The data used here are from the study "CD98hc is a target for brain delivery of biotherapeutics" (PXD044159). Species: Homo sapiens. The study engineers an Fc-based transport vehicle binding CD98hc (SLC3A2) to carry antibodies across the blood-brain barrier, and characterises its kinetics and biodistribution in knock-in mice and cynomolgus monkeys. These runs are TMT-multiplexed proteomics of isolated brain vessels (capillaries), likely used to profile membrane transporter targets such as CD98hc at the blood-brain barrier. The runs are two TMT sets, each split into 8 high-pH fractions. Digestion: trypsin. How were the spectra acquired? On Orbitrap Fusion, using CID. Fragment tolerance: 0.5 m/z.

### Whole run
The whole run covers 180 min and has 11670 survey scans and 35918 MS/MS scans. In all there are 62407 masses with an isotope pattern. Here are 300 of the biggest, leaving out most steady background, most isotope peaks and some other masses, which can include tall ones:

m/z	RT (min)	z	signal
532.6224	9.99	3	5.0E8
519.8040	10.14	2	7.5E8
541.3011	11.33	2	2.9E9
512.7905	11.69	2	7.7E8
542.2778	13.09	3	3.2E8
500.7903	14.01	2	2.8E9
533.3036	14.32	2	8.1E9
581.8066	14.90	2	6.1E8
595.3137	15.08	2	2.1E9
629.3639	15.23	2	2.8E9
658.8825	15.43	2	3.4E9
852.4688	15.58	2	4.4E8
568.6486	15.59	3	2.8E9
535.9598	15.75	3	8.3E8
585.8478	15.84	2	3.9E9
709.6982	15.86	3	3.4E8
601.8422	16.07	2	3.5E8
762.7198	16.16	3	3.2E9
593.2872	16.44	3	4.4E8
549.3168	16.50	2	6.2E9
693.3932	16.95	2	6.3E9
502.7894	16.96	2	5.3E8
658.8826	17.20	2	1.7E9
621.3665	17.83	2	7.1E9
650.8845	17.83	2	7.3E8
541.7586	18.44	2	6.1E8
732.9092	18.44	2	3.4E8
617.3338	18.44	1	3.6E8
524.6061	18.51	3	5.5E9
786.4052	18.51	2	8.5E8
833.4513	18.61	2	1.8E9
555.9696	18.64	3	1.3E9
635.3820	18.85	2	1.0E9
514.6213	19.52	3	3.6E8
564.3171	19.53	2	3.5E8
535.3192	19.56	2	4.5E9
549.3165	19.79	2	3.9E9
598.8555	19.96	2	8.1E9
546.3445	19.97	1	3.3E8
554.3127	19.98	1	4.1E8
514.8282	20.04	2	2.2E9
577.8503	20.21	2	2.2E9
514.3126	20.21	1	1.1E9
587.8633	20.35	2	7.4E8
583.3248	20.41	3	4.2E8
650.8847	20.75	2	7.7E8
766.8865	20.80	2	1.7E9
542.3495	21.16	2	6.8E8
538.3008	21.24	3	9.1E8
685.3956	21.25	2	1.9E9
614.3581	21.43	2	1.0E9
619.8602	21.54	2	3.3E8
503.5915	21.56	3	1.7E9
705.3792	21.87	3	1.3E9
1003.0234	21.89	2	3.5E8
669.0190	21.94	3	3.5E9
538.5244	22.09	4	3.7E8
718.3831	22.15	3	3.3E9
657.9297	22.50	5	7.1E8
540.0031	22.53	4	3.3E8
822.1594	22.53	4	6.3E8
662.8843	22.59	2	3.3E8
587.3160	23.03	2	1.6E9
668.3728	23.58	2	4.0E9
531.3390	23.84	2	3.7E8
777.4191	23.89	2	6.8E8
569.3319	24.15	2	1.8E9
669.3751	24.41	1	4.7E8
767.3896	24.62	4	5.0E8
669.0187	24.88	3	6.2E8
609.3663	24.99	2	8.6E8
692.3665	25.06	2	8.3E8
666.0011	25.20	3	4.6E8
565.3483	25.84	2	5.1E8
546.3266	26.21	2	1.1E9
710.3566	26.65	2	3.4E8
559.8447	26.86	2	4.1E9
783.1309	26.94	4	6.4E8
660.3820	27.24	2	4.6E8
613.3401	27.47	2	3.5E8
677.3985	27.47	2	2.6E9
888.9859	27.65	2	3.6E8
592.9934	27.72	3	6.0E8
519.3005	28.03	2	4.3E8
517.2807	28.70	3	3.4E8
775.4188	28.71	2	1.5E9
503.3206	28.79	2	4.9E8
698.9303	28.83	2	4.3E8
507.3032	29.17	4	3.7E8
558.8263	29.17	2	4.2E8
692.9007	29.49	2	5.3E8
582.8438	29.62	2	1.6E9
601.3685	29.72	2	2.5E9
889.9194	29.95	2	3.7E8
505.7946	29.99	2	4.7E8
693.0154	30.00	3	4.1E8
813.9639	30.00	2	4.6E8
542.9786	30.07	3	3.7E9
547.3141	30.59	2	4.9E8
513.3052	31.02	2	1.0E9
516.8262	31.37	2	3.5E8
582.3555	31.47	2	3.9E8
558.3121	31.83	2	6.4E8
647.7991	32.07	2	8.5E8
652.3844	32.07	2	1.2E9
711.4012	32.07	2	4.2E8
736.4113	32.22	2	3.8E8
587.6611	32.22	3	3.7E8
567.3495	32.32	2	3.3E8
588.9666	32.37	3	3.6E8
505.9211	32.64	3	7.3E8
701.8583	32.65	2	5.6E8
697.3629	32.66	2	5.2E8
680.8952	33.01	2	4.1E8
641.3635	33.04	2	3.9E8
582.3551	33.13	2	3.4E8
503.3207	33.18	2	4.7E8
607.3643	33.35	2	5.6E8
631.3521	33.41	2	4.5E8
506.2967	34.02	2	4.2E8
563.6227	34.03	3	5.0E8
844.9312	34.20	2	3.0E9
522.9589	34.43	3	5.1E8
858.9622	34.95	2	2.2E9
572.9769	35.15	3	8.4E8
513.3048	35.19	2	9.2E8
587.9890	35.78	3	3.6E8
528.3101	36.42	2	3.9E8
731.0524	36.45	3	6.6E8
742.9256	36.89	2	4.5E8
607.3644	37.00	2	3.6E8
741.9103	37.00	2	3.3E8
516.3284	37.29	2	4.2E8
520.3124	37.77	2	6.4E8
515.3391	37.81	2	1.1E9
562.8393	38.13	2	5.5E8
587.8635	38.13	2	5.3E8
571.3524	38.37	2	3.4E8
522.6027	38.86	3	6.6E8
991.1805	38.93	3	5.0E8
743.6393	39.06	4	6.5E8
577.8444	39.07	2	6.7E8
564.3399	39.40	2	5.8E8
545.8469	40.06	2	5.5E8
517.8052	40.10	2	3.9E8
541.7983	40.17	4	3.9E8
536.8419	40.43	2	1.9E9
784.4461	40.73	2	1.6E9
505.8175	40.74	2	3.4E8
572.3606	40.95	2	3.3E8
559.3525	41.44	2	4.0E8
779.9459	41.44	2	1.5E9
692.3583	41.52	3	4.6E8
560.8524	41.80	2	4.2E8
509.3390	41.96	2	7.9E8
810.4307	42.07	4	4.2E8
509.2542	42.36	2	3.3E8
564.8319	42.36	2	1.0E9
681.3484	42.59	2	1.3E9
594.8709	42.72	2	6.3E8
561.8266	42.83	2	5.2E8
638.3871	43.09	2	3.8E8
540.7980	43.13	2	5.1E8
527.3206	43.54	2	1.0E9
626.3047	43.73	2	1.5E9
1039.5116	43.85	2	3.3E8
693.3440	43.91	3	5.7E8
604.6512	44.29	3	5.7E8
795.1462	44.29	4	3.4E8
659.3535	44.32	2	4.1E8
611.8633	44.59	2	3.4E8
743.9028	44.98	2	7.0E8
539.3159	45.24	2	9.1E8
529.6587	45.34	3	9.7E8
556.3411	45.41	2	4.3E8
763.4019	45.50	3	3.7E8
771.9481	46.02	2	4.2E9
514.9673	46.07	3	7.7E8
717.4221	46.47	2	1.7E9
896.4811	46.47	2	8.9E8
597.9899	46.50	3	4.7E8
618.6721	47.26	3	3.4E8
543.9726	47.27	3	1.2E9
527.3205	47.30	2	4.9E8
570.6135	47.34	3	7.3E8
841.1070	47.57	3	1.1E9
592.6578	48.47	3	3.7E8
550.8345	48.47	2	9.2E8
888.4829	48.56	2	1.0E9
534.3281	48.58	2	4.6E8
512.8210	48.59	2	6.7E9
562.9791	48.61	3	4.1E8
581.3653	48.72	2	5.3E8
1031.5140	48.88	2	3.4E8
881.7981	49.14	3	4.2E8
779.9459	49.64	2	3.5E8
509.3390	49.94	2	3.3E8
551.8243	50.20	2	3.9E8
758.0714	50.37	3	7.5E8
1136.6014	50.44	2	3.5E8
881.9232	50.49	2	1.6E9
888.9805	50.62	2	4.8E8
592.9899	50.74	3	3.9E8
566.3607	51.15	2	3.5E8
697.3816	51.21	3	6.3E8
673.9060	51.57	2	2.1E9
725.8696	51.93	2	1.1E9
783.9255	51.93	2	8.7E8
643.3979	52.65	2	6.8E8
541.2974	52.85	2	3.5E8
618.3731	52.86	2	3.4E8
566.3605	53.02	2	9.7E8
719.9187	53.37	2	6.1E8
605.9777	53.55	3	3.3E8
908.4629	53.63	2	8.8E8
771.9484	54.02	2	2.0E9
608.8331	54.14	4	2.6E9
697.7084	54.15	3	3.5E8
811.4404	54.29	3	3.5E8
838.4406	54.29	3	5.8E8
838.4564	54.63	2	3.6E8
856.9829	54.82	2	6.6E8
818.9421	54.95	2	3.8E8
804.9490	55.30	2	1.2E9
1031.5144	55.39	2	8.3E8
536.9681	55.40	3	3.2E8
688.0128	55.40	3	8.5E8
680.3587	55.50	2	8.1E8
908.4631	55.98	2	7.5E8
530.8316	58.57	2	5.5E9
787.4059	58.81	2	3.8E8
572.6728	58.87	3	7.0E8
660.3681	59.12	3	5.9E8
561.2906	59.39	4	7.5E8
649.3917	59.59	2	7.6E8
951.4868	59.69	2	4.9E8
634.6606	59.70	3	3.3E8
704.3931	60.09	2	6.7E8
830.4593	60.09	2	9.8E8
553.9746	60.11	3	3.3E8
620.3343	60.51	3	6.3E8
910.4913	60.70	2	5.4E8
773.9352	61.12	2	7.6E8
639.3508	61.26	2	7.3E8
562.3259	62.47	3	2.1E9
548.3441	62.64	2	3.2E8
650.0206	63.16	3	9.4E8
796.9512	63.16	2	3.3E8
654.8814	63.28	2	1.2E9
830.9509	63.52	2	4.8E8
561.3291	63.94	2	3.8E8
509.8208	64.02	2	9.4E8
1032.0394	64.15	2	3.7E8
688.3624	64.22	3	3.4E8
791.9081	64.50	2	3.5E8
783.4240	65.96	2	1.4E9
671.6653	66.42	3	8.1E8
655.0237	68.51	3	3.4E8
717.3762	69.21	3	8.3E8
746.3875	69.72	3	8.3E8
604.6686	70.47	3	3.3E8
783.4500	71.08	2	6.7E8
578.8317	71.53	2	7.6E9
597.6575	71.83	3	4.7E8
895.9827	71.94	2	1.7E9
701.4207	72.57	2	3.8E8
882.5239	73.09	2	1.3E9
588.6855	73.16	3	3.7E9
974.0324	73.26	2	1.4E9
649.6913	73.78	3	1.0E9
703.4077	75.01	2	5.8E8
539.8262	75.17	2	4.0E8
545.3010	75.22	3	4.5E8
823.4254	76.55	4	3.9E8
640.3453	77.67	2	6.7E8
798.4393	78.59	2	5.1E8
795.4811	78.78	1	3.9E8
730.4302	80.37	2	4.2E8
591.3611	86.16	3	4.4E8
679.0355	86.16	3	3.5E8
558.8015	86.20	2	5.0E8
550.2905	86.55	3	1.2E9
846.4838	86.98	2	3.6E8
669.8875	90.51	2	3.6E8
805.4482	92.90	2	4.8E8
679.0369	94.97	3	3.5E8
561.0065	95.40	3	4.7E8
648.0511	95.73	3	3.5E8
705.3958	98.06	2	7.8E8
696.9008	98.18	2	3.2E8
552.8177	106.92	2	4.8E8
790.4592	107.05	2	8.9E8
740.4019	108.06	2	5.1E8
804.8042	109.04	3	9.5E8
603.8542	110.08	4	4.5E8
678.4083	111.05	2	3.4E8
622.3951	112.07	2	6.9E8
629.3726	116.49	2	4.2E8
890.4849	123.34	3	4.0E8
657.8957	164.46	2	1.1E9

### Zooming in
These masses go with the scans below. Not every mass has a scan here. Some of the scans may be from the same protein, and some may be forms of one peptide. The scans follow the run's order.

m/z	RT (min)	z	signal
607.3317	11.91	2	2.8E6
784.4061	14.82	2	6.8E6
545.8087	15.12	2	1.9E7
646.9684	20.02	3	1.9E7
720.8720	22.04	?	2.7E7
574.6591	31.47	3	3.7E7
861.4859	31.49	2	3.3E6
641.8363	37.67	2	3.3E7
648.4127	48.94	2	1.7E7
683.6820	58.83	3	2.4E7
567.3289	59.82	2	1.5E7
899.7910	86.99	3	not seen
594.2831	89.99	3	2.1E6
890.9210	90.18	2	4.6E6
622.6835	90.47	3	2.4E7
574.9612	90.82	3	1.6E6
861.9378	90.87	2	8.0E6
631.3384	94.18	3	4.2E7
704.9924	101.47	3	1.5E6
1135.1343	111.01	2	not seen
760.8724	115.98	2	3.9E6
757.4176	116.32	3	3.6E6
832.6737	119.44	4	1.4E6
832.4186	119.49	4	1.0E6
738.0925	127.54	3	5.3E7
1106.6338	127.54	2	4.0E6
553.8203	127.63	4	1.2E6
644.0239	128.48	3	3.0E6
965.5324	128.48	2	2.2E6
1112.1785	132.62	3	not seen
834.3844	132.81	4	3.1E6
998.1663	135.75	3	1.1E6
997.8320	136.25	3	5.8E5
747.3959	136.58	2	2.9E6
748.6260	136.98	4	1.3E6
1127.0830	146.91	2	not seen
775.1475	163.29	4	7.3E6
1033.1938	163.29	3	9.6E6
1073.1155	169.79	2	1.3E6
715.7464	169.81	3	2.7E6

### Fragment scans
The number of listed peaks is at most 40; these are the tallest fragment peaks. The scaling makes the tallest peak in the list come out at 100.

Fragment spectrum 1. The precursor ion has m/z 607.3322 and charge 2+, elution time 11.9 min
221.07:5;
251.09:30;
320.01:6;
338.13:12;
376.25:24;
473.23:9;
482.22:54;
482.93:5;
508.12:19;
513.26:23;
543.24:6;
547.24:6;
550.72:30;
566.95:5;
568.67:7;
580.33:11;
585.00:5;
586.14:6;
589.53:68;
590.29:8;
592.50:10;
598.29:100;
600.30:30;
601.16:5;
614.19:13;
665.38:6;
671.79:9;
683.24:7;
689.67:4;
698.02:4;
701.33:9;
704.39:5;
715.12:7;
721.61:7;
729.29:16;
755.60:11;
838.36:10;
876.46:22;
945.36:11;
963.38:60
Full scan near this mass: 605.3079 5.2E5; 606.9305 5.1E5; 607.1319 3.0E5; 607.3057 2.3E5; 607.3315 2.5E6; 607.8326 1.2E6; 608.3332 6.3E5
Suggested sequence: LHSFESHK(tmt) (prob. 99%)
Ion assignments:
parent-H2O++	598.29
y6	963.38
y6++	482.22
b2	251.09
y3	600.30
y7++	550.72
y1	376.25
y2	513.26
y5	876.46
y4	729.29
b5	614.19
b3	338.13
y6-H2O	945.36
b7	838.36
y6-H2O++	473.23
b6	701.33
b6-H2O	683.24
a5	586.14
b3-H2O	320.01
y3 13C	601.16

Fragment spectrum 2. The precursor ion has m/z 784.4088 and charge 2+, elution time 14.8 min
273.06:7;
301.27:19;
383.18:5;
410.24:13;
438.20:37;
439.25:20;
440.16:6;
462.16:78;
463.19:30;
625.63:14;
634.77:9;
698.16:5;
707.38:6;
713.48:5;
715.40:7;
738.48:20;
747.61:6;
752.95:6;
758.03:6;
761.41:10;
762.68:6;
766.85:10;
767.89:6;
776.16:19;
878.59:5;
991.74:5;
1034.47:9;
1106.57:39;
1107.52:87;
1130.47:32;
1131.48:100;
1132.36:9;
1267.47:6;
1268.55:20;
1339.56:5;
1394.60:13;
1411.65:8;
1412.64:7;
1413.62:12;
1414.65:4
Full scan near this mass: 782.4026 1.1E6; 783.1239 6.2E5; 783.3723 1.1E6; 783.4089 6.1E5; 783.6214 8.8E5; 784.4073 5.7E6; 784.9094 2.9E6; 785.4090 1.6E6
Suggested sequence: (tmt)-AHPASNAIDGTER (prob. 99%)
Ion assignments:
y4	462.16
b9	1106.57
b2	438.20
y11	1130.47
y4 13C	463.19
b1	301.27
parent-NH3++	776.16
a2	410.24
y7	761.41
y12++	634.77
a1	273.06
y12	1267.47
b7	878.59

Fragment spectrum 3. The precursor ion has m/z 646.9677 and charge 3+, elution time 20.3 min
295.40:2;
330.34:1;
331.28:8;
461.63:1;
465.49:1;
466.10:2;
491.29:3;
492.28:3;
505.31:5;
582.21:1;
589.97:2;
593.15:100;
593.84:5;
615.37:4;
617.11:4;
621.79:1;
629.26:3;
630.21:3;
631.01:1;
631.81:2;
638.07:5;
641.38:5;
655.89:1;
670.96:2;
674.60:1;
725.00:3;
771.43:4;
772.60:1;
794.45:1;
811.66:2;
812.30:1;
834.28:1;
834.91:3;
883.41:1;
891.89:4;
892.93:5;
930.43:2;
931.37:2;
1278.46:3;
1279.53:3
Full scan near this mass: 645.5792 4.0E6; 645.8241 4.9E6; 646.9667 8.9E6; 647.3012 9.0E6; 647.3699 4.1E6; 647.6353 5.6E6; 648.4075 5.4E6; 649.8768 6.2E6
Suggested sequence: (tmt)-RC(cam)DTC(cam)SPGFHGYPR (prob. 90%)
Ion assignments:
b3++	331.28
b6++	505.31
y5	629.26
y11	1278.46
y8	930.43

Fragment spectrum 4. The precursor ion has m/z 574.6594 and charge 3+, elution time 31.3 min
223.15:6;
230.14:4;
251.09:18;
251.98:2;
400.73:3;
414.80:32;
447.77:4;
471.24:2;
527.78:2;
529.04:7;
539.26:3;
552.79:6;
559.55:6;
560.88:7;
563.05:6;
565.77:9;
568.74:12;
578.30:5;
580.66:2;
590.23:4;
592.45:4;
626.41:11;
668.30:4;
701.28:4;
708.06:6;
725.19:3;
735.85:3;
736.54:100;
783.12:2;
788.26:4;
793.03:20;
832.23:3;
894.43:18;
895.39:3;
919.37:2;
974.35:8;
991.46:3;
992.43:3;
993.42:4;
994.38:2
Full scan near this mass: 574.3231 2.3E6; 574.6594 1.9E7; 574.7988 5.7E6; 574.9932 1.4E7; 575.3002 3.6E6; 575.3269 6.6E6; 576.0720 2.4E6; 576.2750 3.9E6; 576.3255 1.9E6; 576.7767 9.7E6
Suggested sequence: HLGYK(tmt)PEEYK(tmt) (prob. 99%)
Ion assignments:
y8++	736.54
b5++	414.80
y9++	793.03
y5	894.43
b2	251.09
parent-H2O+++	568.74
y6++	626.41
y7++	708.06
a2	223.15
b8++	592.45
y3	668.30
y5++	447.77
y5 13C	895.39
y2	539.26
b4	471.24
b7++	527.78

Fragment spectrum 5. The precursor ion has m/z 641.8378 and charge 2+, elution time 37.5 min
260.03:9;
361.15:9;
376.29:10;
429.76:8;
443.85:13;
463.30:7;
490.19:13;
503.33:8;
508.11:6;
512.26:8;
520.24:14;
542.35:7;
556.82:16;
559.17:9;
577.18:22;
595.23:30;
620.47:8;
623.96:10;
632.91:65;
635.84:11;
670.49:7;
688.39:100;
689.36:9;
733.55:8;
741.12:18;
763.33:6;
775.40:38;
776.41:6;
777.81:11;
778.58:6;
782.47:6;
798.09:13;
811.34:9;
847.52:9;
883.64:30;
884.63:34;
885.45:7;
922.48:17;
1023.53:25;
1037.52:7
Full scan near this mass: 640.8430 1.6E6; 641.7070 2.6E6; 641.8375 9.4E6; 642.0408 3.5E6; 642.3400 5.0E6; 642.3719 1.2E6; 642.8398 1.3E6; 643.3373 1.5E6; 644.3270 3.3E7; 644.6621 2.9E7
Suggested sequence: MQTFSPAGSK(tmt) (prob. 99%)
Ion assignments:
y5	688.39
parent-H2O++	632.91
y6	775.40
b5	595.23
y8	1023.53
b5-H2O	577.18
y7	922.48
y3	520.24
b4-H2O	490.19
y1	376.29
b3	361.15
y5 13C	689.36
b2	260.03
y3-NH3 or y8-H2O++	503.33
y8++	512.26
y2	463.30
y5-H2O	670.49
b4	508.11
y6 13C	776.41
b7	763.33

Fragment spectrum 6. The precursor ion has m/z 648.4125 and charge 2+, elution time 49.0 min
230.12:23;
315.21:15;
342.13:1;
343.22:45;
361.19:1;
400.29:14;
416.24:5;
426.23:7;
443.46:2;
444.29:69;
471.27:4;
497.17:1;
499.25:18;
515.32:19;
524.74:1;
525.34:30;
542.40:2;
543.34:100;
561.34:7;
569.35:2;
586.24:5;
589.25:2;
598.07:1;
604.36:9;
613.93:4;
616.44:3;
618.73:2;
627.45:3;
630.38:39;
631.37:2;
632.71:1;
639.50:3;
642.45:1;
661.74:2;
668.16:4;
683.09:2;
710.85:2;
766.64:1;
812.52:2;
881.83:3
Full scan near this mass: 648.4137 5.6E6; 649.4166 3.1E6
Suggested sequence: unassigned

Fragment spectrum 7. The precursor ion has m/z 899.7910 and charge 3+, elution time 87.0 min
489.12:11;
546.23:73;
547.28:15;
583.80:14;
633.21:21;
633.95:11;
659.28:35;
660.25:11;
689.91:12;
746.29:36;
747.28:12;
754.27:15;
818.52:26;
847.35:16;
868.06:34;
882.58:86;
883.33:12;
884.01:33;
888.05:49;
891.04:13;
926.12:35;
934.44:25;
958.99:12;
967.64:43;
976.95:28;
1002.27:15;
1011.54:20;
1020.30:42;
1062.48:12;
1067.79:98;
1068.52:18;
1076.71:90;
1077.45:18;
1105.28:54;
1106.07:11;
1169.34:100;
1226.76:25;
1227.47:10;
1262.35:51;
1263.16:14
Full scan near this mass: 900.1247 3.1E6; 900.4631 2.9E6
Suggested sequence: (tmt)-HETAQQLEVLEQQSTSLGQDAR (prob. 99%)
Ion assignments:
b19++	1169.34
b17++	1076.71
b13++	882.58
y5	546.23
b18++	1105.28
b21++	1262.35
b15-H2O++	967.64
b16++	1020.30
y7	746.29
b14++	926.12
y6	659.28
b15++	976.95
b12++	818.52
y9	934.44
b20++	1226.76
b9++	633.21
y8	847.35
y5 13C	547.28
b11++	754.27
b8++	583.80
y10	1062.48
b10++	689.91
y7 13C	747.28
y4	489.12

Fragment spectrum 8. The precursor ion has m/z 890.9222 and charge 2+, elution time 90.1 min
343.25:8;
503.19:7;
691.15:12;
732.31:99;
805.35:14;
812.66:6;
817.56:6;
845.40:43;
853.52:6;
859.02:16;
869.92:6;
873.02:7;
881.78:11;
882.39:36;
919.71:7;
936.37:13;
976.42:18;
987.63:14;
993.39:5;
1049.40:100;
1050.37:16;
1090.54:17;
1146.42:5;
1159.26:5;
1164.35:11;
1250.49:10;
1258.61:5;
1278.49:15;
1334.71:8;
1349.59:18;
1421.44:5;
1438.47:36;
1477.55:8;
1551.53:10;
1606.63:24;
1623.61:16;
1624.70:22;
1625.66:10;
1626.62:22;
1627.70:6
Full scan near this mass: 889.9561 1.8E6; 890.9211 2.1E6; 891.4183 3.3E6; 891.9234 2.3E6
Suggested sequence: (tmt)-LC(cam)NDLMNC(cam)VQER (prob. 99%)
Ion assignments:
y8	1049.40
b4	732.31
b5	845.40
y11	1438.47
b11	1606.63
b9	1349.59
b6	976.42
b7	1090.54
y8 13C	1050.37
y10	1278.49
y6	805.35
y7	936.37
y5	691.15
y9	1164.35
parent-H2O++	881.78
b8	1250.49
b10	1477.55
b1	343.25
b2	503.19
a5	817.56
y9-H2O	1146.42
y11-NH3	1421.44

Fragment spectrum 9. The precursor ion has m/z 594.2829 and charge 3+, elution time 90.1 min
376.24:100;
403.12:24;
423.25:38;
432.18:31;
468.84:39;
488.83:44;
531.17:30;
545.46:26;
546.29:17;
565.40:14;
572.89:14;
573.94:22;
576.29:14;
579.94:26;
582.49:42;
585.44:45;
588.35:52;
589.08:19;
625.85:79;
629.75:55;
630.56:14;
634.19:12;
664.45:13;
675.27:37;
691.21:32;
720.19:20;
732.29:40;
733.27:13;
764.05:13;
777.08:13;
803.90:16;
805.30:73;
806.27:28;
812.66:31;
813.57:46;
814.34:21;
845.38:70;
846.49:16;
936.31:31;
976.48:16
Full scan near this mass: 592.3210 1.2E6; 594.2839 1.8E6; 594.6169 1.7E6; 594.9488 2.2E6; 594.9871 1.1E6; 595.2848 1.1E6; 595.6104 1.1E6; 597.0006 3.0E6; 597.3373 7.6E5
Same neutral mass as scan 8, at another charge and at about the same time. Shared peaks include scan 8's b4, b5, b6, y5, y6 and y7.
Suggested sequence: (tmt)-LC(cam)NDLMNC(cam)VQER (prob. 99%)
Ion assignments:
b8++	625.85
y6	805.30
b5	845.38
parent-H2O+++	588.35
b6++	488.83
b4	732.29
y7++	468.84
b9++	675.27
y5	691.21
y3	432.18
y7	936.31
y4	531.17
y6 13C	806.27
y6++	403.12
y9-H2O++	573.94
y11++	720.19
b6	976.48
b11++	803.90
b5 13C	846.49
b4 13C	733.27

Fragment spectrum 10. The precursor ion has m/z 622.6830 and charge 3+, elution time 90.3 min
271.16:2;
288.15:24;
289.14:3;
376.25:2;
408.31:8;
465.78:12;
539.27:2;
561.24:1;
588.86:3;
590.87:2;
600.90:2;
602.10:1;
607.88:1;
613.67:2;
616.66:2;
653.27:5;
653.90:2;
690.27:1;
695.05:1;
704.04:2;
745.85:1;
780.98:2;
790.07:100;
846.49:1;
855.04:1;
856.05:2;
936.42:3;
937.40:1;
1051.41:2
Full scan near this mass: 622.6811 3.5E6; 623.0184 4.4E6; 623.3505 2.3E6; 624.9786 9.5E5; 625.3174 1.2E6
Suggested sequence: (tmt)-K(tmt)LDDFVETGDIR (prob. 99%)
Ion assignments:
b10++	790.07
y2	288.15
b4++	465.78
b3++	408.31
b7++	653.27
b6++	588.86
y8	936.42
parent-H2O+++	616.66
y9	1051.41
y8 13C	937.40
y6	690.27

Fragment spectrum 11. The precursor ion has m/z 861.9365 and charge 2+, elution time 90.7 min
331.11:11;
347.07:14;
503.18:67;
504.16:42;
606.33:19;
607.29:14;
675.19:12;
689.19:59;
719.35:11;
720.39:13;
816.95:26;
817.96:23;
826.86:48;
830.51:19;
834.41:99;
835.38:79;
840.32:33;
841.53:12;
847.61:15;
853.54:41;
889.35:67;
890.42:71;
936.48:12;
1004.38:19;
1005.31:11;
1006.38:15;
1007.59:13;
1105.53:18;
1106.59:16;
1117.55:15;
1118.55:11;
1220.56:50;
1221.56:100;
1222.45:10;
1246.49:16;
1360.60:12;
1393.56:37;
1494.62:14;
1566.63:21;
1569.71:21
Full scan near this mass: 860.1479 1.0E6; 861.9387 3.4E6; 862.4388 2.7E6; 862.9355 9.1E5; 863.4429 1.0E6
Suggested sequence: (tmt)-TFQLDTAVDRPC(cam)A (prob. 99%)
Ion assignments:
b5	834.41
y8	889.35
y4	503.18
b9	1220.56
b3	606.33
y9	1004.38
b8	1105.53
b8 13C	1106.59
b7	1006.38
y10	1117.55
y3	347.07
y10 13C	1118.55
y9 13C	1005.31
b1	331.11
b4	719.35

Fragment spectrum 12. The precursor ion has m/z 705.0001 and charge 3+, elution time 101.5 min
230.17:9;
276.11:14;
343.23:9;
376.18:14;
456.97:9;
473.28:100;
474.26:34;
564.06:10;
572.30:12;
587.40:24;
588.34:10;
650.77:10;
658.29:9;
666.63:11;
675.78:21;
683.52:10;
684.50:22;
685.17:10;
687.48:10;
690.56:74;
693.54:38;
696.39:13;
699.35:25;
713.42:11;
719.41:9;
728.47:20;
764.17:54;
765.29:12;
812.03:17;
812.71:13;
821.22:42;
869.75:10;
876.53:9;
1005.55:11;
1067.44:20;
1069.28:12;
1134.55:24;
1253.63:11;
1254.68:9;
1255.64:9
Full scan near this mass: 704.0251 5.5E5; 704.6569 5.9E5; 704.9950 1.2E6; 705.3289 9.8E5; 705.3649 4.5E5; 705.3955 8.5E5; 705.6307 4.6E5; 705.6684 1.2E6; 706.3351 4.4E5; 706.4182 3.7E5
Suggested sequence: C(cam)DQC(cam)SLGTFSLDAANPK(tmt) (prob. 99%)
Ion assignments:
y2	473.28
b6	764.17
b7	821.22
y2 13C	474.26
y3	587.40
y11++	675.78
b13++	728.47
y1	376.18
b2	276.11
b6 13C	765.29
b9	1069.28
y3 13C	588.34
b16++	869.75
b4	564.06
b13-H2O++	719.41
y4	658.29

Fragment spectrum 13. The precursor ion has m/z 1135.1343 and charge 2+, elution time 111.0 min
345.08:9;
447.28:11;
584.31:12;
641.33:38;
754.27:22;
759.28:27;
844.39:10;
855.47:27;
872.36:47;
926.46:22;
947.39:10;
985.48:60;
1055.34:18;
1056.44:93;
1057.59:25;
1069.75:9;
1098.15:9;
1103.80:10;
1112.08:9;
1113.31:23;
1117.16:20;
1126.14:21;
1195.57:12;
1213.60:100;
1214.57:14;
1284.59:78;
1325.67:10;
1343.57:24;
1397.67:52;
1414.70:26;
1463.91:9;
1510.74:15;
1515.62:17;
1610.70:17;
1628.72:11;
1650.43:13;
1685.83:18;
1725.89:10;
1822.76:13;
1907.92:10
Suggested sequence: (tmt)-DQASQLLAGTEATLGHAK(tmt) (prob. 99%)
Ion assignments:
y10	1213.60
b8	1056.44
y11	1284.59
b7	985.48
y12	1397.67
b6	872.36
y4	641.33
b5	759.28
y6	855.47
b12	1414.70
b8 13C	1057.59
b11	1343.57
y5	754.27
y7	926.46
parent-H2O++	1126.14
y8	1055.34
b15	1685.83
b14-H2O	1610.70
b13	1515.62
y13	1510.74
b10	1214.57
b16	1822.76
y3	584.31
y10-H2O	1195.57
y2	447.28
b14	1628.72
y15	1725.89
b17++	947.39
b11-H2O	1325.67
a6	844.39
y17-NH3	1907.92
b1	345.08

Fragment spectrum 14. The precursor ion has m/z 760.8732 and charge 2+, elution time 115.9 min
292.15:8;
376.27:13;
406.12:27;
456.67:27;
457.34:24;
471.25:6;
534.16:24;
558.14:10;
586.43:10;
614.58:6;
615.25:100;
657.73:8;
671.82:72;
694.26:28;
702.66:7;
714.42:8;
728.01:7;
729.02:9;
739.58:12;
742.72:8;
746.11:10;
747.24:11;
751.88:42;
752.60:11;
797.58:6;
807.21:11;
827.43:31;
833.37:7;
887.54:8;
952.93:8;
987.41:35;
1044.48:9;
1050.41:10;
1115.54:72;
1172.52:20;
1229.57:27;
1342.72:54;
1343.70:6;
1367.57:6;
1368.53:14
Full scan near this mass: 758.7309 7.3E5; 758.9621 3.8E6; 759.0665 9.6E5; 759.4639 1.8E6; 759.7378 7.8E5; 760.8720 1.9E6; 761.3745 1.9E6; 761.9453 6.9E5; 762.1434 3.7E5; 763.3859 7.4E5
Suggested sequence: (tmt)-GALDQLC(cam)GAGGLC(cam) (prob. 99%)
Ion assignments:
b9	1115.54
b12	1342.72
parent-H2O++	751.88
b7	987.41
b6	827.43
y7	694.26
b11	1229.57
y4	406.12
y6	534.16
b10	1172.52
y8	807.21
parent-NH3++	752.60
y10	1050.41
b4	586.43
b8	1044.48
b5	714.42
y2	292.15
b12 13C	1343.70
b3	471.25

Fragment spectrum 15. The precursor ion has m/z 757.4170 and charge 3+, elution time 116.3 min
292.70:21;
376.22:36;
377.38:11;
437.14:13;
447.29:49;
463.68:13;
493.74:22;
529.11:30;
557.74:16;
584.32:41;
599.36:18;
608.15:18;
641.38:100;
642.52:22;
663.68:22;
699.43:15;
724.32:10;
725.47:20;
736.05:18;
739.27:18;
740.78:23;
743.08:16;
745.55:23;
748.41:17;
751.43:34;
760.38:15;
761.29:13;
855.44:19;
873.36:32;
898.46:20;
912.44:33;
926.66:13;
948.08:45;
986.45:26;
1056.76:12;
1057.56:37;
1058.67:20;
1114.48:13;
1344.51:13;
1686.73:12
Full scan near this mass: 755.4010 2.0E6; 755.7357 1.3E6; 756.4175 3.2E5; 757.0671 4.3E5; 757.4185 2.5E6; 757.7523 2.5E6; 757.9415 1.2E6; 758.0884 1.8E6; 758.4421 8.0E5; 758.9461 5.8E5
Suggested sequence: (tmt)-DQASQ(deam)LLAGTEATLGHAK(tmt) (prob. 45%); alternatively (tmt)-DQ(deam)ASQLLAGTEATLGHAK(tmt) (prob. 45%)
Ion assignments, assuming the first:
y4	641.38
y2	447.29
b17++	948.08
y3	584.32
b8	1057.56
y1	376.22
parent-H2O+++	751.43
b16++	912.44
b6	873.36
b7	986.45
b7++	493.74
y4 13C	642.52
y3++	292.70
b8 13C	1058.67
y6	855.44
b10++	608.15
b10-H2O++	599.36
b9++	557.74
b5	760.38
y12++ or b12-H2O++	699.43
y7	926.66
b11	1344.51
b9	1114.48
y7++	463.68
b6++	437.14
b15	1686.73
y1 13C	377.38

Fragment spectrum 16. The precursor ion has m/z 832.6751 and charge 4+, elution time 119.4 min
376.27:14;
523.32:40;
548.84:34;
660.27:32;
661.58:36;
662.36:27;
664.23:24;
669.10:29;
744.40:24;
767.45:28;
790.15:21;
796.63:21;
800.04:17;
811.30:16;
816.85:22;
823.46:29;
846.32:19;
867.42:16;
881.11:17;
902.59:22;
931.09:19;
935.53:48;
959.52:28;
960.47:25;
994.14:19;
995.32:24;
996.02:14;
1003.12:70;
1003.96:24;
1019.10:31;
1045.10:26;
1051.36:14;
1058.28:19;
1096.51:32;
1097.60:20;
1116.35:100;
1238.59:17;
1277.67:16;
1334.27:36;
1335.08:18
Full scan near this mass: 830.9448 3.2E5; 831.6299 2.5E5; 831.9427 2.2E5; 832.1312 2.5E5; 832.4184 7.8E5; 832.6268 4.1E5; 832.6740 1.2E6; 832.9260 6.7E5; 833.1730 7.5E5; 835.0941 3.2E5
Suggested sequence: (tmt)-VVEEC(cam)LHPEPNAQQEVGTC(cam)FLHFK(tmt) via the M+1 peak (prob. 99%)
Ion assignments:
y17++	1116.35
y15++	1003.12
b22+++	935.53
y2	523.32
b21++	1334.27
b7++	548.84
y3	660.27
b7	1096.51
b6	959.52
b11++	767.45
b16++	1045.10
y17+++	744.40
b15++	995.32
y5-H2O	902.59
y18+++	790.15
b7 13C	1097.60
b14++	931.09
b5	846.32
y15-H2O++ or y23-H2O+++	994.14
y8	1238.59
y20+++	881.11
b20++	1277.67
b13++	867.42
y1	376.27

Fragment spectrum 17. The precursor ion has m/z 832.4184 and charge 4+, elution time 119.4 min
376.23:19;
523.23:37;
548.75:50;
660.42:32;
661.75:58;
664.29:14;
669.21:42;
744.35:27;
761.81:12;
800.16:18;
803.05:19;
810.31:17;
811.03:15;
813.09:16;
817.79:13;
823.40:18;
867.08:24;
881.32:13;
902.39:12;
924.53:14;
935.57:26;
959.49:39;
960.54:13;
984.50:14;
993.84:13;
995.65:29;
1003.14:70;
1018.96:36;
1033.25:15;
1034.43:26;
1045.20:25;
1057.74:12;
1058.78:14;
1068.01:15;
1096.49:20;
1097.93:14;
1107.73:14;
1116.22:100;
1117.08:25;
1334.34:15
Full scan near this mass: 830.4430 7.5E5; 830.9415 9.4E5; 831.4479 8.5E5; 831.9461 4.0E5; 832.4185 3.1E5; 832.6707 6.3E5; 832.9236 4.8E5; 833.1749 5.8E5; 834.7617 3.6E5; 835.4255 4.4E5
Suggested sequence: (tmt)-VVEEC(cam)LHPEPNAQQEVGTC(cam)FLHFK(tmt) (prob. 90%)
Ion assignments:
y17++	1116.22
y15++	1003.14
b9++	661.75
b7++	548.75
y15+++ or y9++	669.21
b6	959.49
y2	523.23
y3	660.42
b15++	995.65
y17+++	744.35
b22+++	935.57
b16++	1045.20
b13++	867.08
b7	1096.49
b12++	803.05
y1	376.23
y16++	1068.01
b21++	1334.34
b23+++	984.50
b6 13C	960.54
y20+++	881.32

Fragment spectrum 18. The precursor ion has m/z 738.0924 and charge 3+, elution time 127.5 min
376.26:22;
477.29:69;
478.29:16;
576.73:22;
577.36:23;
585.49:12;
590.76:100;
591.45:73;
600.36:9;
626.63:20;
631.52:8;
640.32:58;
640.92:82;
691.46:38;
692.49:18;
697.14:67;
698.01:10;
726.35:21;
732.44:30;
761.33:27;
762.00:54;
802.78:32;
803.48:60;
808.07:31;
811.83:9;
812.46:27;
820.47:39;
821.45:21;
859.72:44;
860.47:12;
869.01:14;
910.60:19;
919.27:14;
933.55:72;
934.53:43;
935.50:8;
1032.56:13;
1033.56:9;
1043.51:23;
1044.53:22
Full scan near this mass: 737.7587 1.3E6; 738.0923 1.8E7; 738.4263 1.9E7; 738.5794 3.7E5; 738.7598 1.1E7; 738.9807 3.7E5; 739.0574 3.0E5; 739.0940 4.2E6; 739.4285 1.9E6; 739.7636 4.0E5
Suggested sequence: (tmt)-GDVVLQSDHVIETLTK(tmt) (prob. 99%)
Ion assignments:
b9++	590.76
y6	933.55
y2	477.29
b11++	697.14
b10++	640.32
y6 13C	934.53
y5	820.47
y4	691.46
parent-H2O+++	732.44
b12++	761.33
b8	1043.51
y1	376.26
y5 13C	821.45
y4 13C	692.49
y2 13C	478.29
b15++	919.27
y7	1032.56
y8++	585.49
b13++	811.83
b4	600.36
y7 13C	1033.56
b10-H2O++	631.52

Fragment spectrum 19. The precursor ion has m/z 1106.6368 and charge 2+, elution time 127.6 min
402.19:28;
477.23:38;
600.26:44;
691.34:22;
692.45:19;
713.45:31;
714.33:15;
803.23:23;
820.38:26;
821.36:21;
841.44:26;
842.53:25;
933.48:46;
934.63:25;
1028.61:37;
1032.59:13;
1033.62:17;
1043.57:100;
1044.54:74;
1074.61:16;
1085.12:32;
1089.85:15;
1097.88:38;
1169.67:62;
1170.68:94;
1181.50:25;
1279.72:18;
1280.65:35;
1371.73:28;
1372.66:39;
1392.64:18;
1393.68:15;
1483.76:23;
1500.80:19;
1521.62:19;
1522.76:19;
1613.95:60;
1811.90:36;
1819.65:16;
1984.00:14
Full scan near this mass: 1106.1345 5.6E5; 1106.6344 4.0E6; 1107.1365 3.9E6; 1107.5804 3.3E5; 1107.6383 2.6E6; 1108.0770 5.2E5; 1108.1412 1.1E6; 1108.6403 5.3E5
The same neutral mass as scan 18, in a different charge state and at about the same time. Shared peaks include scan 18's b4, b8, y2, y4, y5, y6 and y7.
Suggested sequence: (tmt)-GDVVLQSDHVIETLTK(tmt) (prob. 99%)
Ion assignments:
b8	1043.57
b8 13C	1044.54
y8	1169.67
y6	933.48
b4	600.26
y2	477.23
parent-H2O++	1097.88
b5	713.45
b2	402.19
y10	1371.73
b6	841.44
y5	820.38
y6 13C	934.63
y4	691.34
b12 13C	1522.76
b12	1521.62
b11	1392.64
b10	1279.72
b5 13C	714.33
b11 13C	1393.68
y7	1032.59

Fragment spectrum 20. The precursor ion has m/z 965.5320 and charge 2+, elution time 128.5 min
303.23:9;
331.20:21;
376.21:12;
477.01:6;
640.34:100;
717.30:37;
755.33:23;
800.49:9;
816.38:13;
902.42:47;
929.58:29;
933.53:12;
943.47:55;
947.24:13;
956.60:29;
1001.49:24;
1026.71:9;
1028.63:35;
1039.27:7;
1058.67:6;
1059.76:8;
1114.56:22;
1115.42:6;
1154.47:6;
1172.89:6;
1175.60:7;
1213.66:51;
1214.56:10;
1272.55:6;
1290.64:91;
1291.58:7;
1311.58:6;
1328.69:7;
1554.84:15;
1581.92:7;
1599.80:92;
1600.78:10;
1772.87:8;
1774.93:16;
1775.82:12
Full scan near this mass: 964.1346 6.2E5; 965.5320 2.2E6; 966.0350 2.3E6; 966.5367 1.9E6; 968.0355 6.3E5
Suggested sequence: (tmt)-TPSSDVLVFDYTK(tmt) (prob. 99%)
Ion assignments:
y3	640.34
y12	1599.80
b10	1290.64
y8	1213.66
y5	902.42
b5	717.30
b8	1028.63
parent-H2O++	956.60
b7	929.58
y6	1001.49
y4	755.33
y7	1114.56
b1	331.20
b12	1554.84
b6	816.38
y1	376.21
y12 13C	1600.78
y8 13C	1214.56
y12++	800.49
a1	303.23
y12-H2O	1581.92
b9	1175.60
b10 13C	1291.58
y9	1328.69
y9-NH3	1311.58
y7 13C	1115.42
b10-H2O	1272.55

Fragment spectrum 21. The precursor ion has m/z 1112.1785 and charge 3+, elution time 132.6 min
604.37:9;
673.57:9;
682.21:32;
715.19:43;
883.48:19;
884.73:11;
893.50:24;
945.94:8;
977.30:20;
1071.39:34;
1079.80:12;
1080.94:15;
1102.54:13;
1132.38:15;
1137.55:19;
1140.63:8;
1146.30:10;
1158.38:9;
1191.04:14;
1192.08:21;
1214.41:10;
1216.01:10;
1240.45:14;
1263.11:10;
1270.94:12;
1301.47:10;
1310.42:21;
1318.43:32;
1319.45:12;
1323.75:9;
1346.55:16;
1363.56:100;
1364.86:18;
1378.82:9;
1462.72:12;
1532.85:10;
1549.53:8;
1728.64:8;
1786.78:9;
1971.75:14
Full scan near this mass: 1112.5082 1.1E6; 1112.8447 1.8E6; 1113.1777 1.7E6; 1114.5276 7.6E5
Suggested sequence: (tmt)-DDPSAPC(cam)VSC(cam)PC(cam)PLSVPSNNFAEGC(cam)VLR (prob. 90%)
Ion assignments:
y12	1363.56
b5	715.19
b8	1071.39
y12++	682.21
b10	1318.43
b14++	893.50
y23++	1310.42
b16-H2O++	977.30
y12-NH3 or y24++	1346.55
y20++	1132.38
b16	1971.75
b10 13C	1319.45
y13	1462.72
b22++ or y23-H2O++	1301.47
b9	1158.38
y5	604.37
y14	1549.53

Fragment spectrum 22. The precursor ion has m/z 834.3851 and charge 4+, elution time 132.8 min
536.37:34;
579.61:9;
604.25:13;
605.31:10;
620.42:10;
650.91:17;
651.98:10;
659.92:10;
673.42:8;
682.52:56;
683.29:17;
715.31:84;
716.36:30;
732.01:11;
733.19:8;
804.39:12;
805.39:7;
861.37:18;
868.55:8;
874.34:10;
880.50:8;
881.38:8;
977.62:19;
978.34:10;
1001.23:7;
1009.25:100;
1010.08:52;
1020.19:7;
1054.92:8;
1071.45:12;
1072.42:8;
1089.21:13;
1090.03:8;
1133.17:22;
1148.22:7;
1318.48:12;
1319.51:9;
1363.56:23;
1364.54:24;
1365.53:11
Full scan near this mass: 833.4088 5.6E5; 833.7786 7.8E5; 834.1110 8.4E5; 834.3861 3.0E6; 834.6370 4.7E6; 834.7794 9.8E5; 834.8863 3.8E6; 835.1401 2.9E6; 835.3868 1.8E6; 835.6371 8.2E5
The same neutral mass as scan 21, in a different charge state and at about the same time. Recurring here: scan 21's b5, b8, b10, y5, y12 and y12++.
Suggested sequence: (tmt)-DDPSAPC(cam)VSC(cam)PC(cam)PLSVPSNNFAEGC(cam)VLR (prob. 90%)
Ion assignments:
y18++	1009.25
b5	715.31
y12++	682.52
b8++	536.37
b5 13C	716.36
y12 13C	1364.54
y12	1363.56
b16-H2O++	977.62
y19++	1089.21
y5	604.25
b10	1318.48
y7	804.39
b8	1071.45
y13++	732.01
b10++	659.92
b10 13C	1319.51
y16++	880.50
b8 13C	1072.42
y7 13C	805.39

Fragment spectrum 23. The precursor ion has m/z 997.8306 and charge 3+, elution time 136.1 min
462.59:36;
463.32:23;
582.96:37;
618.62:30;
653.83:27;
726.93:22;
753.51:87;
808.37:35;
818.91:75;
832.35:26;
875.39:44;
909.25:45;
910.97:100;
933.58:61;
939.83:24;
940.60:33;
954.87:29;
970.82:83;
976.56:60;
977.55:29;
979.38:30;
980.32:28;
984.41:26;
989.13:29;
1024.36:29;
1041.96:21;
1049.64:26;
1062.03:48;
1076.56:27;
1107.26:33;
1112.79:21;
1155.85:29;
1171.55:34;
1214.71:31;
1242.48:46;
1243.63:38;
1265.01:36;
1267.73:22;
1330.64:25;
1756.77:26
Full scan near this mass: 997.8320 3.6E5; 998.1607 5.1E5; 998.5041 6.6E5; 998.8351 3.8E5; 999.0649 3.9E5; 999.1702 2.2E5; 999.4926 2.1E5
Suggested sequence: (tmt)-DQLEAHIQAAQAMLAM(ox)DTDETSK(tmt) (prob. 99%)
Ion assignments:
b15++	910.97
b12++	753.51
b13++	818.91
y9	1242.48
y6	909.25
b14++	875.39
y9 13C	1243.63
b8++	582.96
b6++	462.59
b21++	1265.01
y5	808.37
y8	1171.55
b20++	1214.71
b9++	618.62
y7	1024.36
b10++	653.83
b16++	984.41
y14	1756.77
y2	463.32
b17++	1041.96

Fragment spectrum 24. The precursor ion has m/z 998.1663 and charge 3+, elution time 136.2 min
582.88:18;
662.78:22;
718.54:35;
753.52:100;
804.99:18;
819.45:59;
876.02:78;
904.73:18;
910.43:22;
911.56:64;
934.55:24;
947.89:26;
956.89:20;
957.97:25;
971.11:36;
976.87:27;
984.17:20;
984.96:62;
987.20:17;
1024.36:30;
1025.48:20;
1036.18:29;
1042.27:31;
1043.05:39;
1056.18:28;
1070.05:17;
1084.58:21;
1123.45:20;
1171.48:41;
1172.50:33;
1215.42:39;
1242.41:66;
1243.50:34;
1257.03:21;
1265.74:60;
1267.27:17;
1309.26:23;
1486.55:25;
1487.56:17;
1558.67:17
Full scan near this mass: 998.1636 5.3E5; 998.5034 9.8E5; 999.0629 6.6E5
Compared with scan 23, this peptide measures about 1.01 Da heavier. Shared peaks include that scan's b8++, b12++, b17++, y7, y8 and y9.
Suggested sequence: (tmt)-DQLEAHIQAAQ(deam)AMLAM(ox)DTDETSK(tmt) (prob. 50%); alternatively (tmt)-DQLEAHIQ(deam)AAQAMLAM(ox)DTDETSK(tmt) (prob. 20%); alternatively (tmt)-DQ(deam)LEAHIQAAQAMLAM(ox)DTDETSK(tmt) (prob. 10%)
Ion assignments, assuming the first:
b12++	753.52
b14++	876.02
y9	1242.41
b15++	911.56
b16++	984.96
b21++	1265.74
b13++	819.45
y8	1171.48
b20++	1215.42
b11++	718.54
y9 13C	1243.50
y8 13C	1172.50
b17++	1042.27
y7	1024.36
y11	1486.55
b22++	1309.26
b21-NH3++ or b21-H2O++	1257.03
y7 13C	1025.48
b8++	582.88
y11 13C	1487.56

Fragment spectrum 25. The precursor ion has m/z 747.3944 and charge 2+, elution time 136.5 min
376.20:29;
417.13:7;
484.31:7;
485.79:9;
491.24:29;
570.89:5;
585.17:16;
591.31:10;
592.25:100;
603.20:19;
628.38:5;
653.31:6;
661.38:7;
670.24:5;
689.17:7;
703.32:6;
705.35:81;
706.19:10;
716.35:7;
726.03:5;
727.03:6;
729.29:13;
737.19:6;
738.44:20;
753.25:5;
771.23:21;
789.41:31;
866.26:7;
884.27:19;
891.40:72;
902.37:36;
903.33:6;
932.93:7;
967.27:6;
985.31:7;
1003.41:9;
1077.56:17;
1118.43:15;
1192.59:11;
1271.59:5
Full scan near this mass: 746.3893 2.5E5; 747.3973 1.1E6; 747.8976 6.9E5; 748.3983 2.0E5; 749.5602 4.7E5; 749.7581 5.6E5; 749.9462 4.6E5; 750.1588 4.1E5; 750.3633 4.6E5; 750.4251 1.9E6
Suggested sequence: TSLDWWITDK(tmt) (prob. 99%)
Ion assignments:
y3	592.25
y4	705.35
y5	891.40
b7	902.37
b6	789.41
y2	491.24
y1	376.20
b6-H2O	771.23
parent-H2O++	738.44
b5	603.20
b7-H2O	884.27
y6	1077.56
b5-H2O	585.17
b9	1118.43
y7	1192.59
y4 13C	706.19
b8	1003.41
b8-H2O	985.31
b4	417.13
b7 13C	903.33
y8++	653.31

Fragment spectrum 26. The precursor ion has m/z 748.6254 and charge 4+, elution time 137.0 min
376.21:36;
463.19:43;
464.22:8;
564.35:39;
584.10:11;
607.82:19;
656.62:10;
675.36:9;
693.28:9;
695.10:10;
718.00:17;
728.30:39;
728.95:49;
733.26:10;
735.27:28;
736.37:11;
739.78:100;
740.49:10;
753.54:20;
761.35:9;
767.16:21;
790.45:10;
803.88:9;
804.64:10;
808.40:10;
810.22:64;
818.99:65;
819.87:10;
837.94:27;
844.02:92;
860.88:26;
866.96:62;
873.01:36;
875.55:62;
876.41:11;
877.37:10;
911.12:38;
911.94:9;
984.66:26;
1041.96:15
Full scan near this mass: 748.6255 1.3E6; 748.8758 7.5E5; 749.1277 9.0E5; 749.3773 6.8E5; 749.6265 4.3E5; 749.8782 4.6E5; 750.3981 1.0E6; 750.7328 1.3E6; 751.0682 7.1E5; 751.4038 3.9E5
Same neutral mass as scan 23, at another charge. Recurring here: that scan's b12++, b13++, b14++, b15++, b16++, b17++, y2 and y5.
Suggested sequence: (tmt)-DQLEAHIQAAQAMLAM(ox)DTDETSK(tmt) (prob. 99%)
Ion assignments:
b13++	818.99
b14++	875.55
y2	463.19
y3	564.35
b15++	911.12
y1	376.21
b16++	984.66
b12++	753.54
b11++	718.00
b17++	1041.96
y5	808.40
y5-H2O	790.45
y4-H2O	675.36
y4	693.28
y2 13C	464.22

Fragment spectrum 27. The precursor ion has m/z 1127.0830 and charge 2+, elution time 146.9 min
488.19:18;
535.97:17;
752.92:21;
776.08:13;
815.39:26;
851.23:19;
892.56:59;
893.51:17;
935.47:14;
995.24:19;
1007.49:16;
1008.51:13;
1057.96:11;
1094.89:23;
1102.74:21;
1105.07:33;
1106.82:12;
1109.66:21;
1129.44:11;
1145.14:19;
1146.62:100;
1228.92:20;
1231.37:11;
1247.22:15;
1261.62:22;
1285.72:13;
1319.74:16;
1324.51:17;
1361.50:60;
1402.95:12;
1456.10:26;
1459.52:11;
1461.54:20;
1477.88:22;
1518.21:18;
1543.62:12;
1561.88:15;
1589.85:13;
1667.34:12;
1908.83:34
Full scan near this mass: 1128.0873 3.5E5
Suggested sequence: (tmt)-DSQSEGTAQLDSIGFSIIR (prob. 90%)
Ion assignments:
b11	1361.50
y8	892.56
y18	1908.83
b6-H2O	815.39
y14	1477.88
y4	488.19
y8 13C	893.51
y12	1319.74
y9	1007.49
b13	1561.88
y9 13C	1008.51
y15-NH3	1589.85
b5	776.08
b13-H2O	1543.62

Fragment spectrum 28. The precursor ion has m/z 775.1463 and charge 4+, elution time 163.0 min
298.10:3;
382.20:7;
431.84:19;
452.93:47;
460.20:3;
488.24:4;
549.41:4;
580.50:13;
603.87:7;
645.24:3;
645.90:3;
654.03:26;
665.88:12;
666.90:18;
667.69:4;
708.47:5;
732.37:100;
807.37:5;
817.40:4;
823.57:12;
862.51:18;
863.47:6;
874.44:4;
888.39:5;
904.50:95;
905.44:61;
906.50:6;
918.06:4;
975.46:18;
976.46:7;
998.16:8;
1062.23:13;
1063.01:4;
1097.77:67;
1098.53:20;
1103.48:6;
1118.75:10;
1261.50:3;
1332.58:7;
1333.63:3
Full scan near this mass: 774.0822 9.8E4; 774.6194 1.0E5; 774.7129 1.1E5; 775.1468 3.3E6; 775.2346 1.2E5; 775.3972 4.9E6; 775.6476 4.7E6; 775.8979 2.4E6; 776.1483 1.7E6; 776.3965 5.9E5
Suggested sequence: (tmt)-HVPEAVPEAFPELYWQAPPSYLGDR (prob. 90%)
Ion assignments:
y8	904.50
b17++	1097.77
y8 13C	905.44
y8++	452.93
b10++	654.03
b6++	431.84
y9	975.46
b6	862.51
b9++	580.50
b16++	1062.23
b13++	823.57
y19++	1118.75
b15++	998.16
y9 13C	976.46
b5++	382.20
b6 13C	863.47
y10	1103.48
y7	807.37
y9++	488.24
y4	460.20

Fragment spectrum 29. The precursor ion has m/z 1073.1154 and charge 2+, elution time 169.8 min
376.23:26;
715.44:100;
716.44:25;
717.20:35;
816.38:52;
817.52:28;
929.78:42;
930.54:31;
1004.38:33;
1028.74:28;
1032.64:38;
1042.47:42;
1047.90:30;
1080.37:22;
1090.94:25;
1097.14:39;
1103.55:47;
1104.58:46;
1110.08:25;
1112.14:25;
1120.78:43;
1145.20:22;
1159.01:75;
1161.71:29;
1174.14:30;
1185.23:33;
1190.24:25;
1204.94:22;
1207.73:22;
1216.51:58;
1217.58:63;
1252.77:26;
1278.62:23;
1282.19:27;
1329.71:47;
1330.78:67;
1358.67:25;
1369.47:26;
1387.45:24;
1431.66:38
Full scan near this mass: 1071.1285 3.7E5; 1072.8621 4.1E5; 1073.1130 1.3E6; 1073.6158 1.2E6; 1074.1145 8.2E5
Suggested sequence: (tmt)-MIENASEVLITPLEK(tmt) (prob. 99%)
Ion assignments:
y4	715.44
b9	1216.51
y5	816.38
b10	1329.71
b8	1103.55
y7	1042.47
y6	929.78
b4	717.20
b7	1004.38
y5 13C	817.52
y9-H2O	1252.77
y1	376.23
y4 13C	716.44

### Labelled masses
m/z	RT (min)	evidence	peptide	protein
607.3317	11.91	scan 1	LHSFESHK(tmt)	RBBP4
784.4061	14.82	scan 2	(tmt)-AHPASNAIDGTER	LAMA5
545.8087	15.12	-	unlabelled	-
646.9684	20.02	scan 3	(tmt)-RC(cam)DTC(cam)SPGFHGYPR	LAMA5
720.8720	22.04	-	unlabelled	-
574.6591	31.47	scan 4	HLGYK(tmt)PEEYK(tmt)	MYO1C
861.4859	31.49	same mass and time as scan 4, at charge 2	HLGYK(tmt)PEEYK(tmt)	MYO1C
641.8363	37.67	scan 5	MQTFSPAGSK(tmt)	LAMA5
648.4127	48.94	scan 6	unlabelled	-
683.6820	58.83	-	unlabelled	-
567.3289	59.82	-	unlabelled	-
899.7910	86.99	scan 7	(tmt)-HETAQQLEVLEQQSTSLGQDAR	LAMA5
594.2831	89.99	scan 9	(tmt)-LC(cam)NDLMNC(cam)VQER	PACSIN1
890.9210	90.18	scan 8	(tmt)-LC(cam)NDLMNC(cam)VQER	PACSIN1
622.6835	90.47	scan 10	(tmt)-K(tmt)LDDFVETGDIR	SCARB2
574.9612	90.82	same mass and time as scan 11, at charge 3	(tmt)-TFQLDTAVDRPC(cam)A	LAMA5
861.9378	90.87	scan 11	(tmt)-TFQLDTAVDRPC(cam)A	LAMA5
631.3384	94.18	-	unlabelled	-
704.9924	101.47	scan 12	C(cam)DQC(cam)SLGTFSLDAANPK(tmt)	LAMA5
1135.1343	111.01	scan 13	(tmt)-DQASQLLAGTEATLGHAK(tmt)	LAMA5
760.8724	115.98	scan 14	(tmt)-GALDQLC(cam)GAGGLC(cam)	LAMA5
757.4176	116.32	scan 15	(tmt)-DQASQ(deam)LLAGTEATLGHAK(tmt) (site uncertain)	LAMA5
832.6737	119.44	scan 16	(tmt)-VVEEC(cam)LHPEPNAQQEVGTC(cam)FLHFK(tmt) via the M+1 peak	PREX2
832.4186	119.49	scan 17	(tmt)-VVEEC(cam)LHPEPNAQQEVGTC(cam)FLHFK(tmt)	PREX2
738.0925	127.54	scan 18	(tmt)-GDVVLQSDHVIETLTK(tmt)	MYO1C
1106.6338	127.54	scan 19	(tmt)-GDVVLQSDHVIETLTK(tmt)	MYO1C
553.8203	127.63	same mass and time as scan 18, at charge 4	(tmt)-GDVVLQSDHVIETLTK(tmt)	MYO1C
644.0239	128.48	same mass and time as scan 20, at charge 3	(tmt)-TPSSDVLVFDYTK(tmt)	RBBP4 (or a close relative)
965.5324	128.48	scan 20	(tmt)-TPSSDVLVFDYTK(tmt)	RBBP4 (or a close relative)
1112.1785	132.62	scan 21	(tmt)-DDPSAPC(cam)VSC(cam)PC(cam)PLSVPSNNFAEGC(cam)VLR	LAMA5
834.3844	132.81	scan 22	(tmt)-DDPSAPC(cam)VSC(cam)PC(cam)PLSVPSNNFAEGC(cam)VLR	LAMA5
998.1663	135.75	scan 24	(tmt)-DQLEAHIQAAQ(deam)AMLAM(ox)DTDETSK(tmt) (site uncertain)	LAMA5
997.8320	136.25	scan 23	(tmt)-DQLEAHIQAAQAMLAM(ox)DTDETSK(tmt)	LAMA5
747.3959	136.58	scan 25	TSLDWWITDK(tmt)	SCARB2
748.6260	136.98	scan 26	(tmt)-DQLEAHIQAAQAMLAM(ox)DTDETSK(tmt)	LAMA5
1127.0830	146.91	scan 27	(tmt)-DSQSEGTAQLDSIGFSIIR	ARHGAP26
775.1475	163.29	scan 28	(tmt)-HVPEAVPEAFPELYWQAPPSYLGDR	LAMA5
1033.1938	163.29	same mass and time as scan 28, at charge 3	(tmt)-HVPEAVPEAFPELYWQAPPSYLGDR	LAMA5
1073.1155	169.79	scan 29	(tmt)-MIENASEVLITPLEK(tmt)	ARHGAP26
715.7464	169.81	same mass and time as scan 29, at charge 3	(tmt)-MIENASEVLITPLEK(tmt)	ARHGAP26

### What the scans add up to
- Scans 1 and 20: 2 peptides of Histone-binding protein RBBP4 (RBBP4, Q09028). These scans cover residues 144-156 and 310-317 of its 425 residues. 1 of the peptides could also come from a close relative.
- Scans 2, 3, 5, 7, 11, 12, 13, 14, 15, 21, 22, 23, 24, 26 and 28: 11 peptides of Laminin subunit alpha-5 (LAMA5, O15230). These scans cover residues 114-126, 638-650, 1560-1573, 1607-1623, 1680-1704, 1904-1931, 2227-2248, 2259-2276, 2472-2481, 2605-2627 and 2918-2930 of its 3695 residues.
- Scans 4, 18 and 19: 2 peptides of Unconventional myosin-Ic (MYO1C, O00159). These scans cover residues 700-709 and 990-1005 of its 1063 residues.
- Scans 10 and 25: 2 peptides of Lysosome membrane protein 2 (SCARB2, Q14108). These scans cover residues 235-244 and 391-402 of its 478 residues.
- Scans 27 and 29: 2 peptides of Rho GTPase-activating protein 26 (ARHGAP26, Q9UNA1). These scans cover residues 104-118 and 376-394 of its 814 residues.